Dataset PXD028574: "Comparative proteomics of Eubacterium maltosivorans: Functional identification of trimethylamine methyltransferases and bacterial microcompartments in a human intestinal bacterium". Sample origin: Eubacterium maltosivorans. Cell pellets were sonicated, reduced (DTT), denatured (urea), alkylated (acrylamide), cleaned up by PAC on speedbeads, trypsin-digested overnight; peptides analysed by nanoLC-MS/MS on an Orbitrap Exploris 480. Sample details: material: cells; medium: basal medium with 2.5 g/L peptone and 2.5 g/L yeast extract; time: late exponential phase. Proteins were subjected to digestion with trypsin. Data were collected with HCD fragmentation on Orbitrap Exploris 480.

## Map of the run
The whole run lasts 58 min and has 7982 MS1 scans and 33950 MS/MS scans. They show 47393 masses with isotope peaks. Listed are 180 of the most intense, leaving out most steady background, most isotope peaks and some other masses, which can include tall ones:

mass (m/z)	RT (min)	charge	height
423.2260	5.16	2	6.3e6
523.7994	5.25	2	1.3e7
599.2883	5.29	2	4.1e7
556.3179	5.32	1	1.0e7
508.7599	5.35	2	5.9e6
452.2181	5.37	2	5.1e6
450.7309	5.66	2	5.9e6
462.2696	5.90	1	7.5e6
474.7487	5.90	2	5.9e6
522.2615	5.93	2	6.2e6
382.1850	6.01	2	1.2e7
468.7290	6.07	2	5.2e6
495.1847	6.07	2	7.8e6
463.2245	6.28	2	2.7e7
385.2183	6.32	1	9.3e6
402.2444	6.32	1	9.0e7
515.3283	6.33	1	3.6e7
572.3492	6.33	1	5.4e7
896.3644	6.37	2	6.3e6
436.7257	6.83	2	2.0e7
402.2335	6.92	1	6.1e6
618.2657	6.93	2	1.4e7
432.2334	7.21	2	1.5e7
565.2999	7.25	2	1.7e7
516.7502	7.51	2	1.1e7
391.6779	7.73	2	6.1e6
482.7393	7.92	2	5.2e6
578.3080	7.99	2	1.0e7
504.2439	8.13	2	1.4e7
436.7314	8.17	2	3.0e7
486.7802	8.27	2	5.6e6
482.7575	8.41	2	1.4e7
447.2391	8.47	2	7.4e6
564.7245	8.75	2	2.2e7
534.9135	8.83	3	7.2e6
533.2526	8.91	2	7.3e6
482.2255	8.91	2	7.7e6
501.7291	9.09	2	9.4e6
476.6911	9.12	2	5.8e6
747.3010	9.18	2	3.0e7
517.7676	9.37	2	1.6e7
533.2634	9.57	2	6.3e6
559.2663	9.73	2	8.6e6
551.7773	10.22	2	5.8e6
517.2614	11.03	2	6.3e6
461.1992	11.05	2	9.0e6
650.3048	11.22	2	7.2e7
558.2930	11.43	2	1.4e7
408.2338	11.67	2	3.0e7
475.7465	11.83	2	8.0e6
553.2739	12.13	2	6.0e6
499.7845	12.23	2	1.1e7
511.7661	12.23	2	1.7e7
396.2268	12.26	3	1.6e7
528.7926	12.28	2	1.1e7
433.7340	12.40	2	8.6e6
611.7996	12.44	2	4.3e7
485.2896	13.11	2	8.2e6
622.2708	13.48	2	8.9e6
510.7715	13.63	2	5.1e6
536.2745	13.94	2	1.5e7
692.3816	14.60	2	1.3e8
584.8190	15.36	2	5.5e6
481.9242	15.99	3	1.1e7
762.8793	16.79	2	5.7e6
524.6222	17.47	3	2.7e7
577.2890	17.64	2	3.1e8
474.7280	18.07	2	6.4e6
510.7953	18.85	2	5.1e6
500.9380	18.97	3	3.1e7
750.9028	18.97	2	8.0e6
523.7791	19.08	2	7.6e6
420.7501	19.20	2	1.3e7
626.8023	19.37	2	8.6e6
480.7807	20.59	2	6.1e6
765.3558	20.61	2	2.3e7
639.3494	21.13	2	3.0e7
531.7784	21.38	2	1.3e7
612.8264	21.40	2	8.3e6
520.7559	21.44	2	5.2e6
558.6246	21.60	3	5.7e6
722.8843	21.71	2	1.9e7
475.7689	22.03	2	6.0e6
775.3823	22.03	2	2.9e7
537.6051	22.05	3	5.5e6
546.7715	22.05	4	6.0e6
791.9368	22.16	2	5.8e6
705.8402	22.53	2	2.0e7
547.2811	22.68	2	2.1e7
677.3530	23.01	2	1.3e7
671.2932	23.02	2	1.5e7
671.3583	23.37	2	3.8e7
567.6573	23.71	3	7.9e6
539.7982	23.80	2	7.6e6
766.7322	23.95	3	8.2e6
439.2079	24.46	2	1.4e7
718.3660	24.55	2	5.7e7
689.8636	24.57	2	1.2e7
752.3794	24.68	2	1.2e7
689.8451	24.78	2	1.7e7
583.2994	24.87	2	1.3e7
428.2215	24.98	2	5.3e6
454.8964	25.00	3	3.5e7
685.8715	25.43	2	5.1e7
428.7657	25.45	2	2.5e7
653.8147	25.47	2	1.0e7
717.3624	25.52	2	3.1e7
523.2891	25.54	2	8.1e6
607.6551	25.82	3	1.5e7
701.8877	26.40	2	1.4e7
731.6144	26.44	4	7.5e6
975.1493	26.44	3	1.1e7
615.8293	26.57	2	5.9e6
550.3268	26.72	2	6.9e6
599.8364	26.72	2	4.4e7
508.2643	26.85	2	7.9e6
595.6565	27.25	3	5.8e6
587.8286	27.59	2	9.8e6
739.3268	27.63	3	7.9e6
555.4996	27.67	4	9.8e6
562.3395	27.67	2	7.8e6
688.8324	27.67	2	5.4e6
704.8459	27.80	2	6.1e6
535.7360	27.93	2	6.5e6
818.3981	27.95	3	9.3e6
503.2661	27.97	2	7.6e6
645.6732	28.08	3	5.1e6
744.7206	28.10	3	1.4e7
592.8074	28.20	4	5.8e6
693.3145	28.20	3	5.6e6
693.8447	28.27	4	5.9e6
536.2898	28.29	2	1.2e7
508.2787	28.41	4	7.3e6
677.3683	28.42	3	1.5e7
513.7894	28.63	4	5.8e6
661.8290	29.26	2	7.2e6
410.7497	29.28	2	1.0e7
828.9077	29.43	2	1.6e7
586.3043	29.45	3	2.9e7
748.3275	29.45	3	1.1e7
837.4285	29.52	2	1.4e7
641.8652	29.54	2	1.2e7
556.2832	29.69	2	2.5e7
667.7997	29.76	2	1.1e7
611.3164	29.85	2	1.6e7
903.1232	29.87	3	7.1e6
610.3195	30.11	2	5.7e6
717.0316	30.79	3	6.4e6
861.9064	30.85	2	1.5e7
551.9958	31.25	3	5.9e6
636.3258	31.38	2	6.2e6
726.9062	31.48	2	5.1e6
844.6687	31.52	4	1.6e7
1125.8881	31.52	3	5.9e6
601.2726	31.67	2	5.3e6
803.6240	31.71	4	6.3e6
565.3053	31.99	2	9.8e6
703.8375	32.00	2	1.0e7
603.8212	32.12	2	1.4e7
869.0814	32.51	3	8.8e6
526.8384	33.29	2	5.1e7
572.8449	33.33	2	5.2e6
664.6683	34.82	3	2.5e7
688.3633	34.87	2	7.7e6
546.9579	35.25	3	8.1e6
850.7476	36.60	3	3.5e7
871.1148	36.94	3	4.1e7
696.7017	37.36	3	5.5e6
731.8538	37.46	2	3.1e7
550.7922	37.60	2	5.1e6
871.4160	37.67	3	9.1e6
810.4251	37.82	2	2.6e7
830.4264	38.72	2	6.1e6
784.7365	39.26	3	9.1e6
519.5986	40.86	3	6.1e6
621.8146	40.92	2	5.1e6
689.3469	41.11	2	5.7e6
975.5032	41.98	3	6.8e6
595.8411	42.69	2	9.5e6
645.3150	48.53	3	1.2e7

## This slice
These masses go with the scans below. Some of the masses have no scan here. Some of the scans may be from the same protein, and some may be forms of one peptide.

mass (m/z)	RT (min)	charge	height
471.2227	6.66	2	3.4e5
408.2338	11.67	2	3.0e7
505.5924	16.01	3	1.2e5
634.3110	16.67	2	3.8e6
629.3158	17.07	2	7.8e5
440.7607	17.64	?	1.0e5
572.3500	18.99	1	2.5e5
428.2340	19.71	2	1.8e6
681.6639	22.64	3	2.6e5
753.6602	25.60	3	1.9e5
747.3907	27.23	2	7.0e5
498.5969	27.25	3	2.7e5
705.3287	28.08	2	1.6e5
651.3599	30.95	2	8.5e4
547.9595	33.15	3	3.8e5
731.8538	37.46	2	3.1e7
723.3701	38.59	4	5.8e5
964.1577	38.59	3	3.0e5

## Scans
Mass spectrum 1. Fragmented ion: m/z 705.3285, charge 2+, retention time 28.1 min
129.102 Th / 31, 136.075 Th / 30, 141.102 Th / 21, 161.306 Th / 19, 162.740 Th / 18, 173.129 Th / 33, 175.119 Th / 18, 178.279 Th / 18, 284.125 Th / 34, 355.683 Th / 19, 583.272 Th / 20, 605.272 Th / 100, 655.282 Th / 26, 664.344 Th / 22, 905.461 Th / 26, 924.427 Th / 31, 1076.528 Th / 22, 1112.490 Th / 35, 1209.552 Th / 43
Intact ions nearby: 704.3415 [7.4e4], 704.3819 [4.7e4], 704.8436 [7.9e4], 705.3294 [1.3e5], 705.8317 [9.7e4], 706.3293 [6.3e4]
Proposed sequence: TVPGMENVEFMR
Confidence: good, 90%
Source protein: tRNA uridine 5-carboxymethylaminomethyl modification enzyme MnmG (mnmG, A0A4P9CBN3)
What each peak is:
173.129 → a2+
175.119 → y1+
605.272 → y10++
924.427 → y7+
1112.490 → y9+
1209.552 → y10+

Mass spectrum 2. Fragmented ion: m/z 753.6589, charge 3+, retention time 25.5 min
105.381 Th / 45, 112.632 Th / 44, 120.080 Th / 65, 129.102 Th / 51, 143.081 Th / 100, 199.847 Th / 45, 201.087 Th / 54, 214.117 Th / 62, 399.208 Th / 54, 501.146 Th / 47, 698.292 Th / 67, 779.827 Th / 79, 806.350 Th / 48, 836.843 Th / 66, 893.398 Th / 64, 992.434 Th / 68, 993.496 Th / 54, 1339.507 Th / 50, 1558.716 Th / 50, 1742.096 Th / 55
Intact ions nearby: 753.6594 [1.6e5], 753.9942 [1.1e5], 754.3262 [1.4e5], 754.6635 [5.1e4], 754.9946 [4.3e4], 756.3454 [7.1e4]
Proposed sequence: AAAEMLNYGGTGMSVM[Oxidation]EMSHR
Confidence: fair, 70%
Not ruled out: AAAEMLNYGGTGMSVMEM[Oxidation]SHR, speculative, 20%; another sequence or form, speculative, 10%
Source protein: Phosphoserine aminotransferase (serC, A0A4P9CB50)
What each peak is (first sequence):
143.081 → b2+
201.087 → internal AE
214.117 → b3+
399.208 → y3+
698.292 → y13++
779.827 → y14++
836.843 → y15++
893.398 → y16++
992.434 → y8+

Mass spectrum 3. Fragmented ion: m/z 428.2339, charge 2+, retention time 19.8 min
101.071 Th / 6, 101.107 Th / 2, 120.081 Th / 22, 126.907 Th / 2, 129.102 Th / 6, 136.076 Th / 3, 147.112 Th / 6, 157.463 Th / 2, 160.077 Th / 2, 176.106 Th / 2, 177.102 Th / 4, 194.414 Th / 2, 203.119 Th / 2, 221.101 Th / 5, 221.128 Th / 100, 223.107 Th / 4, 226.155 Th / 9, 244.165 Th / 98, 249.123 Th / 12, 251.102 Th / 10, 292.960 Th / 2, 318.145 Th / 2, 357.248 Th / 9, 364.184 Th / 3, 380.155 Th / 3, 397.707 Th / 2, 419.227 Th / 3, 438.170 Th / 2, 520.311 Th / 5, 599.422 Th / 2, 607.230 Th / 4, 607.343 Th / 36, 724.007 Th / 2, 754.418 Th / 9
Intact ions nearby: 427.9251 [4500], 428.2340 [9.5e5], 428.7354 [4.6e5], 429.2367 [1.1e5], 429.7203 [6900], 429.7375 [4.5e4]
Proposed sequence: TFSYIPK
Confidence: firm, 99%
Source protein: Phosphoserine aminotransferase (serC, A0A4P9CB50)
What each peak is:
101.107 → imm K
120.081 → imm F
129.102 → y1-H2O+
136.076 → imm Y
147.112 → y1+
221.128 → a2+
223.107 → internal SY-CO
226.155 → y2-H2O+
244.165 → y2+
249.123 → b2+
251.102 → internal SY
318.145 → b3-H2O+
357.248 → y3+
364.184 → internal SYI
419.227 → p-H2O++
520.311 → y4+
607.343 → y5+
754.418 → y6+

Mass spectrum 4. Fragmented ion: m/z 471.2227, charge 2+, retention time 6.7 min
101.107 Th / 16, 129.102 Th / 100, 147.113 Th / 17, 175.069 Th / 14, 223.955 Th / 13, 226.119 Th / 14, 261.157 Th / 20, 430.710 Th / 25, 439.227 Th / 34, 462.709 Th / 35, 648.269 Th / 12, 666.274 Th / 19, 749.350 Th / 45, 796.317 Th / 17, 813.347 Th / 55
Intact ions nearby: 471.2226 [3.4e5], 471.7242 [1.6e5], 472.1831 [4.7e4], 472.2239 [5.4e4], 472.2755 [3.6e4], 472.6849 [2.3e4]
Proposed sequence: KFEM[Oxidation]ENK
Confidence: firm, 99%
Source protein: Phosphoserine aminotransferase (serC, A0A4P9CB50)
What each peak is:
101.107 → a1+
129.102 → y1-H2O+
147.113 → y1+
261.157 → y2+
439.227 → p-CH4SO++
462.709 → p-NH3++
648.269 → y5-H2O+
666.274 → y5+
749.350 → y6-CH4SO+
796.317 → y6-NH3+
813.347 → y6+

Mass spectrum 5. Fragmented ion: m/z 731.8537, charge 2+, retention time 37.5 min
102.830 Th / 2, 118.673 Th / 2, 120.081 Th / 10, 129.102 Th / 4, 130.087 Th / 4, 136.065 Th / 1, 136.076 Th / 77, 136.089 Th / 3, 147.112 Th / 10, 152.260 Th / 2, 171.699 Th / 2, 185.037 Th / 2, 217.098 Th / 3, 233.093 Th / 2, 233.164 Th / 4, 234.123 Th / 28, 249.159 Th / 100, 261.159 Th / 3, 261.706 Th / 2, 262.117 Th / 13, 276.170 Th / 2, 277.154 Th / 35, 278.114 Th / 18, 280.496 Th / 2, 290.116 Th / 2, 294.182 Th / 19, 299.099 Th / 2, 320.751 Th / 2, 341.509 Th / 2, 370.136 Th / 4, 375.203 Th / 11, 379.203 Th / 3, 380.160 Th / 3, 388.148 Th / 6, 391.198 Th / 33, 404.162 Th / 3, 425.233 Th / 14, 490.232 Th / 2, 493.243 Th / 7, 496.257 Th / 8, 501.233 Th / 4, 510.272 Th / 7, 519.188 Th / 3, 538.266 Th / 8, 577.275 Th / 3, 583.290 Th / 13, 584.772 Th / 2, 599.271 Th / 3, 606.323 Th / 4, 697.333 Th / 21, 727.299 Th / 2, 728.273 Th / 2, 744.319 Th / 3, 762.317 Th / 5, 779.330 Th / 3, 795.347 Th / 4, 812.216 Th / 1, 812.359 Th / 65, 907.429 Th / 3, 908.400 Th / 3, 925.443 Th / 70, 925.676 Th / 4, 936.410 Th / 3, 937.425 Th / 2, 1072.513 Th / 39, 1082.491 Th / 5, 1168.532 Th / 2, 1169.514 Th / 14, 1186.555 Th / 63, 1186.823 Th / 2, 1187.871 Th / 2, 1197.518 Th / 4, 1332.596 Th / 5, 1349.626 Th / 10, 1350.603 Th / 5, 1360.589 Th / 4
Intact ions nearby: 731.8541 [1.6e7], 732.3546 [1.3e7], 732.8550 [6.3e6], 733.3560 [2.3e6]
Proposed sequence: LYNFLDNSAMFK
Confidence: firm, 99%
Source protein: Phosphoserine aminotransferase (serC, A0A4P9CB50)
What each peak is:
120.081 → imm F
129.102 → y1-H2O+
130.087 → y1-NH3+
136.076 → imm Y
147.112 → y1+
233.164 → internal FL-CO
234.123 → internal NF-CO
249.159 → a2+
261.159 → internal FL
262.117 → internal NF
276.170 → y2-H2O+
277.154 → b2+
278.114 → internal YN
290.116 → internal SAM
294.182 → y2+
375.203 → internal NFL
388.148 → internal DNSA
391.198 → b3+
404.162 → internal NSAM
490.232 → internal NFLD
496.257 → y4+
510.272 → a4+
538.266 → b4+
583.290 → y5+
584.772 → y10-H2O++
697.333 → y6+
812.359 → y7+
907.429 → y8-H2O+
925.443 → y8+
1072.513 → y9+
1186.555 → y10+
1332.596 → y11-NH3+
1349.626 → y11+

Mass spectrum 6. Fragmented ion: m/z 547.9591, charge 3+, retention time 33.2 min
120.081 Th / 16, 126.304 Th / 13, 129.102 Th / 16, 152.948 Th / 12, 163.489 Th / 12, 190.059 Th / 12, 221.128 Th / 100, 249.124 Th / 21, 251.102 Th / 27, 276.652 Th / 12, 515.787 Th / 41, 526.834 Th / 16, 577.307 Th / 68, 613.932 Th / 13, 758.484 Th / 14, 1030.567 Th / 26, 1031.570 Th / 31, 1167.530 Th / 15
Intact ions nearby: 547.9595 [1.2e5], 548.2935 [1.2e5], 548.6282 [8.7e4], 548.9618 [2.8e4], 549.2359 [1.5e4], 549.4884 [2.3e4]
Proposed sequence: TFSYIPKLDPASFR
Confidence: tentative, 60%
Not ruled out: another sequence or form, tentative, 40%
Source protein: Phosphoserine aminotransferase (serC, A0A4P9CB50), if the peptide is right
What each peak is:
120.081 → imm F
221.128 → a2+
249.124 → b2+
251.102 → internal SY
515.787 → y9++
577.307 → y5+
1030.567 → y9+
1031.570 → y9+ isotope

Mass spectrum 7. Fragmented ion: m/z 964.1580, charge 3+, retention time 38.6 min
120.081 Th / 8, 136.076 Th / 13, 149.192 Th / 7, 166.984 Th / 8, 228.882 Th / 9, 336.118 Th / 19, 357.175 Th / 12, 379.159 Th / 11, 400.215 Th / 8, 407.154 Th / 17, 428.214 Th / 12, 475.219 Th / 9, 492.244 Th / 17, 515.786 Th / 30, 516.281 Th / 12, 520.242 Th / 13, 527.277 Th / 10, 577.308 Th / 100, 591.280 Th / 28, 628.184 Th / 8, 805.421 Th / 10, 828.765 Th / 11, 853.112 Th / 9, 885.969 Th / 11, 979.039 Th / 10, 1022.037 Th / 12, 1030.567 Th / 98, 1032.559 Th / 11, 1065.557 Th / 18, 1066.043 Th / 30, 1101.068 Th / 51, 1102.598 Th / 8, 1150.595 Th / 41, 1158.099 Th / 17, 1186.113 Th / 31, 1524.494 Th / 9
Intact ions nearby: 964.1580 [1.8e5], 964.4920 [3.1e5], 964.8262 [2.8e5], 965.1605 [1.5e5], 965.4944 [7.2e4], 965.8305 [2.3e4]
Proposed sequence: YGDALAVASSADKTFSYIPKLDPASFR
Confidence: good, 90%
Source protein: Phosphoserine aminotransferase (serC, A0A4P9CB50)
What each peak is:
120.081 → imm F
136.076 → imm Y
336.118 → b3+
357.175 → internal GDAL
379.159 → a4+
407.154 → b4+
492.244 → a5+
515.786 → y9++
520.242 → b5+
577.308 → y5+
591.280 → b6+
805.421 → y7+
1022.037 → y18++
1030.567 → y9+
1065.557 → y19++
1101.068 → y20++
1150.595 → y21++
1186.113 → y22++

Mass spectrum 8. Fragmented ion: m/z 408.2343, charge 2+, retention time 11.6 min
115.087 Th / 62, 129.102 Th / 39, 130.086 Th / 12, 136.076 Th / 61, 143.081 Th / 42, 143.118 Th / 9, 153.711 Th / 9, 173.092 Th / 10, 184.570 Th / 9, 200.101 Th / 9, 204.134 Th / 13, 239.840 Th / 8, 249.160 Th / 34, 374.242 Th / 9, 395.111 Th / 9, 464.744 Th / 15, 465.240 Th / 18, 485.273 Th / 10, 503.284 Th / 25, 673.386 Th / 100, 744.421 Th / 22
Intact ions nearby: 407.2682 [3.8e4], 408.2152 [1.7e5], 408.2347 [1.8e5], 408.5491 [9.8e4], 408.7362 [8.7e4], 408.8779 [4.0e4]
Proposed sequence: AAGLENLK
Confidence: firm, 99%
Source protein: Phosphoserine aminotransferase (serC, A0A4P9CB50)
What each peak is:
115.087 → a2+
129.102 → y1-H2O+
130.086 → y1-NH3+
143.081 → b2+
200.101 → b3+
374.242 → y3+
485.273 → y4-H2O+
503.284 → y4+
673.386 → y6+
744.421 → y7+

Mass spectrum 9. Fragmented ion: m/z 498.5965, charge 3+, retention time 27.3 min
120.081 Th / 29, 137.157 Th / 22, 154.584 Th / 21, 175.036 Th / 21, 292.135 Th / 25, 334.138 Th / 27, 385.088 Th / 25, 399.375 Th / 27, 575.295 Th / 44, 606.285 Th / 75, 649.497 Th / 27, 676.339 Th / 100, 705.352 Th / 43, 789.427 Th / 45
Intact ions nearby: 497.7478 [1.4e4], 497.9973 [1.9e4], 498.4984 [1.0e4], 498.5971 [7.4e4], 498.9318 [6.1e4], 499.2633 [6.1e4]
Proposed sequence: SGKADFVLTGNWAK
Confidence: good, 90%
Source protein: Phosphoserine aminotransferase (serC, A0A4P9CB50)
What each peak is:
120.081 → imm F
334.138 → internal ADF
575.295 → y5+
606.285 → b6+
676.339 → y6+
705.352 → b7+
789.427 → y7+

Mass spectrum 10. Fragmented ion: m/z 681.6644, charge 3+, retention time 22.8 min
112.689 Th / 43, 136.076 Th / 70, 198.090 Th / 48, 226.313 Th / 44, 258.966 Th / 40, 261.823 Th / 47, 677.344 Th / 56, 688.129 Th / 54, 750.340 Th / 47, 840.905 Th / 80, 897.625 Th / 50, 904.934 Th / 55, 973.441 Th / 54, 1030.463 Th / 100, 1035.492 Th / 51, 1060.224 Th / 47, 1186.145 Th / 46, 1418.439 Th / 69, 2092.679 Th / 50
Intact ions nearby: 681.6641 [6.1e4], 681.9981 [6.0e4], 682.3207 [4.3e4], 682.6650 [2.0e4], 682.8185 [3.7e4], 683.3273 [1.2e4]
Proposed sequence: AYQEAGRYGDALAVASSADK
Confidence: tentative, 60%
Not ruled out: another sequence or form, tentative, 40%
Source protein: Phosphoserine aminotransferase (serC, A0A4P9CB50), if the peptide is right
What each peak is:
136.076 → imm Y
677.344 → y7+
840.905 → y17++
904.934 → y18++

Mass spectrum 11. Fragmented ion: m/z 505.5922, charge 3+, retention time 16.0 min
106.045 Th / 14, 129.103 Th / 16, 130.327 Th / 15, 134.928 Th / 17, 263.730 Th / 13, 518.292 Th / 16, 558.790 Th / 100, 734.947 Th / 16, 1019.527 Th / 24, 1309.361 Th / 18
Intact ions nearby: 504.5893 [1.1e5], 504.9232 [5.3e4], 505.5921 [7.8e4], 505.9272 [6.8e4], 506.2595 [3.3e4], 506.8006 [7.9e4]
Proposed sequence: ANGGVPGMEAINKEK
Confidence: tentative, 60%
Not ruled out: another sequence or form, tentative, 40%
Source protein: Phosphoserine aminotransferase (serC, A0A4P9CB50), if the peptide is right
What each peak is:
129.103 → y1-H2O+
518.292 → y4+
558.790 → y10++
1019.527 → y9+

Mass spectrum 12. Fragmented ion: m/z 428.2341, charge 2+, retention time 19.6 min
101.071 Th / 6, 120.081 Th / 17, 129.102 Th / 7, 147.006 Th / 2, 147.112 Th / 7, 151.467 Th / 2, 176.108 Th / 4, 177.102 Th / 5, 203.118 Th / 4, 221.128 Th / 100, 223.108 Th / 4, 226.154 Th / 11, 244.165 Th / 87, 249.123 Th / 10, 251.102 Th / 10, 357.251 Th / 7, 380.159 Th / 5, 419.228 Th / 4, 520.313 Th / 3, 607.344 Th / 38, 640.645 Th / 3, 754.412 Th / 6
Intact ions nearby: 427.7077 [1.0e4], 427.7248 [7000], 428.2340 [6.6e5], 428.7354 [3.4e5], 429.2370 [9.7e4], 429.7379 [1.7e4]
Same precursor as scan 3 and at about the same time. Shared peaks include scan 3's b2+, y1+, y2+, y3+, y4+, y5+ and y6+.
Proposed sequence: TFSYIPK
Confidence: firm, 99%
Source protein: Phosphoserine aminotransferase (serC, A0A4P9CB50)
What each peak is:
120.081 → imm F
129.102 → y1-H2O+
147.112 → y1+
221.128 → a2+
223.108 → internal SY-CO
226.154 → y2-H2O+
244.165 → y2+
249.123 → b2+
251.102 → internal SY
357.251 → y3+
419.228 → p-H2O++
520.313 → y4+
607.344 → y5+
754.412 → y6+

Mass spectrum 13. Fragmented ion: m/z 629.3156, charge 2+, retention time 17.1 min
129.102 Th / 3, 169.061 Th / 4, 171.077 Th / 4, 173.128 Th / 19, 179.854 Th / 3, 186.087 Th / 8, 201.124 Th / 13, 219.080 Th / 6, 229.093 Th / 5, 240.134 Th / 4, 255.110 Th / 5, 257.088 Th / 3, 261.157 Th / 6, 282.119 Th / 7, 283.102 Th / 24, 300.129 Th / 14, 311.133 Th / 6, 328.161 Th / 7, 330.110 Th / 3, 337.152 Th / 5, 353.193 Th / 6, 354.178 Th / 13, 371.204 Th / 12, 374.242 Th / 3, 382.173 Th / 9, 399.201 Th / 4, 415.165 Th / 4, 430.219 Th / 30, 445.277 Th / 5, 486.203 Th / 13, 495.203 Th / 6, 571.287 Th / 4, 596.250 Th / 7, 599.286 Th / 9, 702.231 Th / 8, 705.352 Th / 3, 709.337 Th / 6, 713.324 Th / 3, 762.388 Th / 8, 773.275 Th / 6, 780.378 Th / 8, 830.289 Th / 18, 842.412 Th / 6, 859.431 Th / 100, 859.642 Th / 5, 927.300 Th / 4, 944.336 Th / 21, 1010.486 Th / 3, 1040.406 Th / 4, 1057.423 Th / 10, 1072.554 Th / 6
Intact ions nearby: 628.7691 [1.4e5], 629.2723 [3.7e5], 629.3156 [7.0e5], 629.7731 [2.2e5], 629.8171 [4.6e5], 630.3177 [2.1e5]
Proposed sequence: ANGGVPGMEAINK
Confidence: firm, 99%
Source protein: Phosphoserine aminotransferase (serC, A0A4P9CB50)
What each peak is:
129.102 → y1-H2O+
169.061 → b2-NH3+
186.087 → b2+
229.093 → internal NGG
261.157 → y2+
282.119 → b4-H2O+
283.102 → b4-NH3+
300.129 → b4+
328.161 → internal NGGV
371.204 → a5+
374.242 → y3+
382.173 → b5-NH3+
399.201 → b5+
415.165 → internal PGME
430.219 → y8++
445.277 → y4+
486.203 → internal PGMEA
599.286 → internal PGMEAI
705.352 → y6+
762.388 → y7+
842.412 → y8-NH3+
859.431 → y8+
1072.554 → y11+

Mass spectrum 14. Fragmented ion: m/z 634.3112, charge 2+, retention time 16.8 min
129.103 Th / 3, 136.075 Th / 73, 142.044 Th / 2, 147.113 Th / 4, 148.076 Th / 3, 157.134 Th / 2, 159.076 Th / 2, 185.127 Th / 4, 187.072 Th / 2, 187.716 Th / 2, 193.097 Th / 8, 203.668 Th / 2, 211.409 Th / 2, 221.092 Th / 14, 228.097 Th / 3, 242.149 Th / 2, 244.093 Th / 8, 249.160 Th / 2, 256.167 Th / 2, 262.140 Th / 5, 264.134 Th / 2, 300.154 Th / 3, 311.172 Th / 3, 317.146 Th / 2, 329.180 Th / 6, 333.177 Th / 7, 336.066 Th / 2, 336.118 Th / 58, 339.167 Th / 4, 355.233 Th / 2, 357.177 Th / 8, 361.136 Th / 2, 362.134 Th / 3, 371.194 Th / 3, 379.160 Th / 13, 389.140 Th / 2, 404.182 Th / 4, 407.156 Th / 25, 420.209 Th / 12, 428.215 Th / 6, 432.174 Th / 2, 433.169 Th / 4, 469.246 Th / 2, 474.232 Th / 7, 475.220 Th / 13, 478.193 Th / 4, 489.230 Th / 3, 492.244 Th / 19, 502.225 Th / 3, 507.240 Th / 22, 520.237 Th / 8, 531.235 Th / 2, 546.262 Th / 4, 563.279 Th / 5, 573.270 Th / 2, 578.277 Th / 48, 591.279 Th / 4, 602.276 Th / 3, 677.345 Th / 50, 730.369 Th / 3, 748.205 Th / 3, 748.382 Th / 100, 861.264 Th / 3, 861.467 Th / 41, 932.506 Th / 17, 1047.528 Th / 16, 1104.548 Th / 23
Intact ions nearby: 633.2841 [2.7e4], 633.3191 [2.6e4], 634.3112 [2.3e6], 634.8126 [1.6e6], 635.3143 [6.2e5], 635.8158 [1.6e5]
Relative to scan 7, the neutral mass is about 1622.84 Da lighter. Recurring here: scan 7's b3+, b4+, b5+ and b6+.
Proposed sequence: YGDALAVASSADK
Confidence: firm, 99%
Source protein: Phosphoserine aminotransferase (serC, A0A4P9CB50)
What each peak is:
129.103 → y1-H2O+
136.075 → imm Y
147.113 → y1+
157.134 → internal AL-CO
159.076 → internal AS
185.127 → internal AL
187.072 → internal DA
193.097 → a2+
221.092 → b2+
242.149 → internal AVA
244.093 → internal GDA
256.167 → internal ALA
262.140 → y2+
300.154 → internal DAL
317.146 → internal ASSA
329.180 → internal AVAS
333.177 → y3+
336.118 → b3+
355.233 → internal ALAV
357.177 → internal GDAL
361.136 → internal SSAD
371.194 → internal DALA
379.160 → a4+
407.156 → b4+
420.209 → y4+
489.230 → y5-H2O+
492.244 → a5+
502.225 → b5-H2O+
507.240 → y5+
520.237 → b5+
563.279 → a6+
573.270 → b6-H2O+
578.277 → y6+
591.279 → b6+
677.345 → y7+
730.369 → y8-H2O+
748.382 → y8+
861.467 → y9+
932.506 → y10+
1047.528 → y11+
1104.548 → y12+

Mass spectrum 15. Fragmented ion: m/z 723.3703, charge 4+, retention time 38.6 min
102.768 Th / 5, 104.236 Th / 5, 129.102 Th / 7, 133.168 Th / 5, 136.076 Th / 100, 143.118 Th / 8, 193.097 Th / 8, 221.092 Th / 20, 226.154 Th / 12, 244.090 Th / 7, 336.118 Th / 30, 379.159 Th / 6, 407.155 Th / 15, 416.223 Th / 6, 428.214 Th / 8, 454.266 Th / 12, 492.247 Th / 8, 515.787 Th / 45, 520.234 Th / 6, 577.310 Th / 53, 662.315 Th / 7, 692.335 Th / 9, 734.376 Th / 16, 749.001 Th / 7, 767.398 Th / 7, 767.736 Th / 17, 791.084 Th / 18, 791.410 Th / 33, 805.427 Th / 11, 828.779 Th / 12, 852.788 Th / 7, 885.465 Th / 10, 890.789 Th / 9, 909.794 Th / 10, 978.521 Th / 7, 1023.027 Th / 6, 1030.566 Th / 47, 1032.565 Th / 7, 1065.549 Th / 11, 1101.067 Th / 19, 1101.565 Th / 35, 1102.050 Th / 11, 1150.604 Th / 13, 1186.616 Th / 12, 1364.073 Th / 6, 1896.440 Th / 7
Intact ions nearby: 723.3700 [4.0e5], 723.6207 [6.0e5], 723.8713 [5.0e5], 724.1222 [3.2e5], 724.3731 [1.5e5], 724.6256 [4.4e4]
The same neutral mass as scan 7, in a different charge state and at about the same time. Recurring here: scan 7's b5+, y5+, y7+, y9+, y9++, y19++, y20++ and y21++.
Proposed sequence: YGDALAVASSADKTFSYIPKLDPASFR
Confidence: firm, 99%
Source protein: Phosphoserine aminotransferase (serC, A0A4P9CB50)
What each peak is:
136.076 → imm Y
193.097 → a2+
221.092 → b2+
226.154 → internal PK
336.118 → b3+
379.159 → a4+
407.155 → b4+
454.266 → internal PKLD
492.247 → a5+
515.787 → y9++
520.234 → b5+
577.310 → y5+
692.335 → y6+
734.376 → y20+++
767.398 → y21+++
767.736 → y21+++ isotope
791.084 → y22+++
805.427 → y7+
828.779 → y23+++
890.789 → y25+++
909.794 → y26+++
978.521 → y17++
1030.566 → y9+
1065.549 → y19++
1101.067 → y20++
1101.565 → y20++ isotope
1150.604 → y21++

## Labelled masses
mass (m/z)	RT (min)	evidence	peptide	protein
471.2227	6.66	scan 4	KFEM[Oxidation]ENK	serC
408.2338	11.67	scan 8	AAGLENLK	serC
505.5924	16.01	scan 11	ANGGVPGMEAINKEK (uncertain)	serC, if the peptide is right
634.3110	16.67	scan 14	YGDALAVASSADK	serC
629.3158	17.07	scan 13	ANGGVPGMEAINK	serC
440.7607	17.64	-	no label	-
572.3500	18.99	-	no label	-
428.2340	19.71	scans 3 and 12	TFSYIPK	serC
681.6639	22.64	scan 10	AYQEAGRYGDALAVASSADK (uncertain)	serC, if the peptide is right
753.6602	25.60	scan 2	AAAEMLNYGGTGMSVM[Oxidation]EMSHR (site uncertain)	serC
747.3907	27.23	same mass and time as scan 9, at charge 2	SGKADFVLTGNWAK	serC
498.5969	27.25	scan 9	SGKADFVLTGNWAK	serC
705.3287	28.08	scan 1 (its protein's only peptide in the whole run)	TVPGMENVEFMR	mnmG (rests on one peptide)
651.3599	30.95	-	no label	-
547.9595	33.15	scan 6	TFSYIPKLDPASFR (uncertain)	serC, if the peptide is right
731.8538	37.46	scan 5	LYNFLDNSAMFK	serC
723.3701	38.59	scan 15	YGDALAVASSADKTFSYIPKLDPASFR	serC
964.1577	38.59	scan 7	YGDALAVASSADKTFSYIPKLDPASFR	serC

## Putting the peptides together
- Scans 2, 3, 4, 5, 7, 8, 9, 12, 13, 14 and 15: 9 peptides of Phosphoserine aminotransferase (serC, A0A4P9CB50). These scans cover residues 22-42, 91-104, 113-139, 258-270, 276-287, 319-326 and 356-362 of its 362 residues. Scans 6, 10 and 11 may belong here too.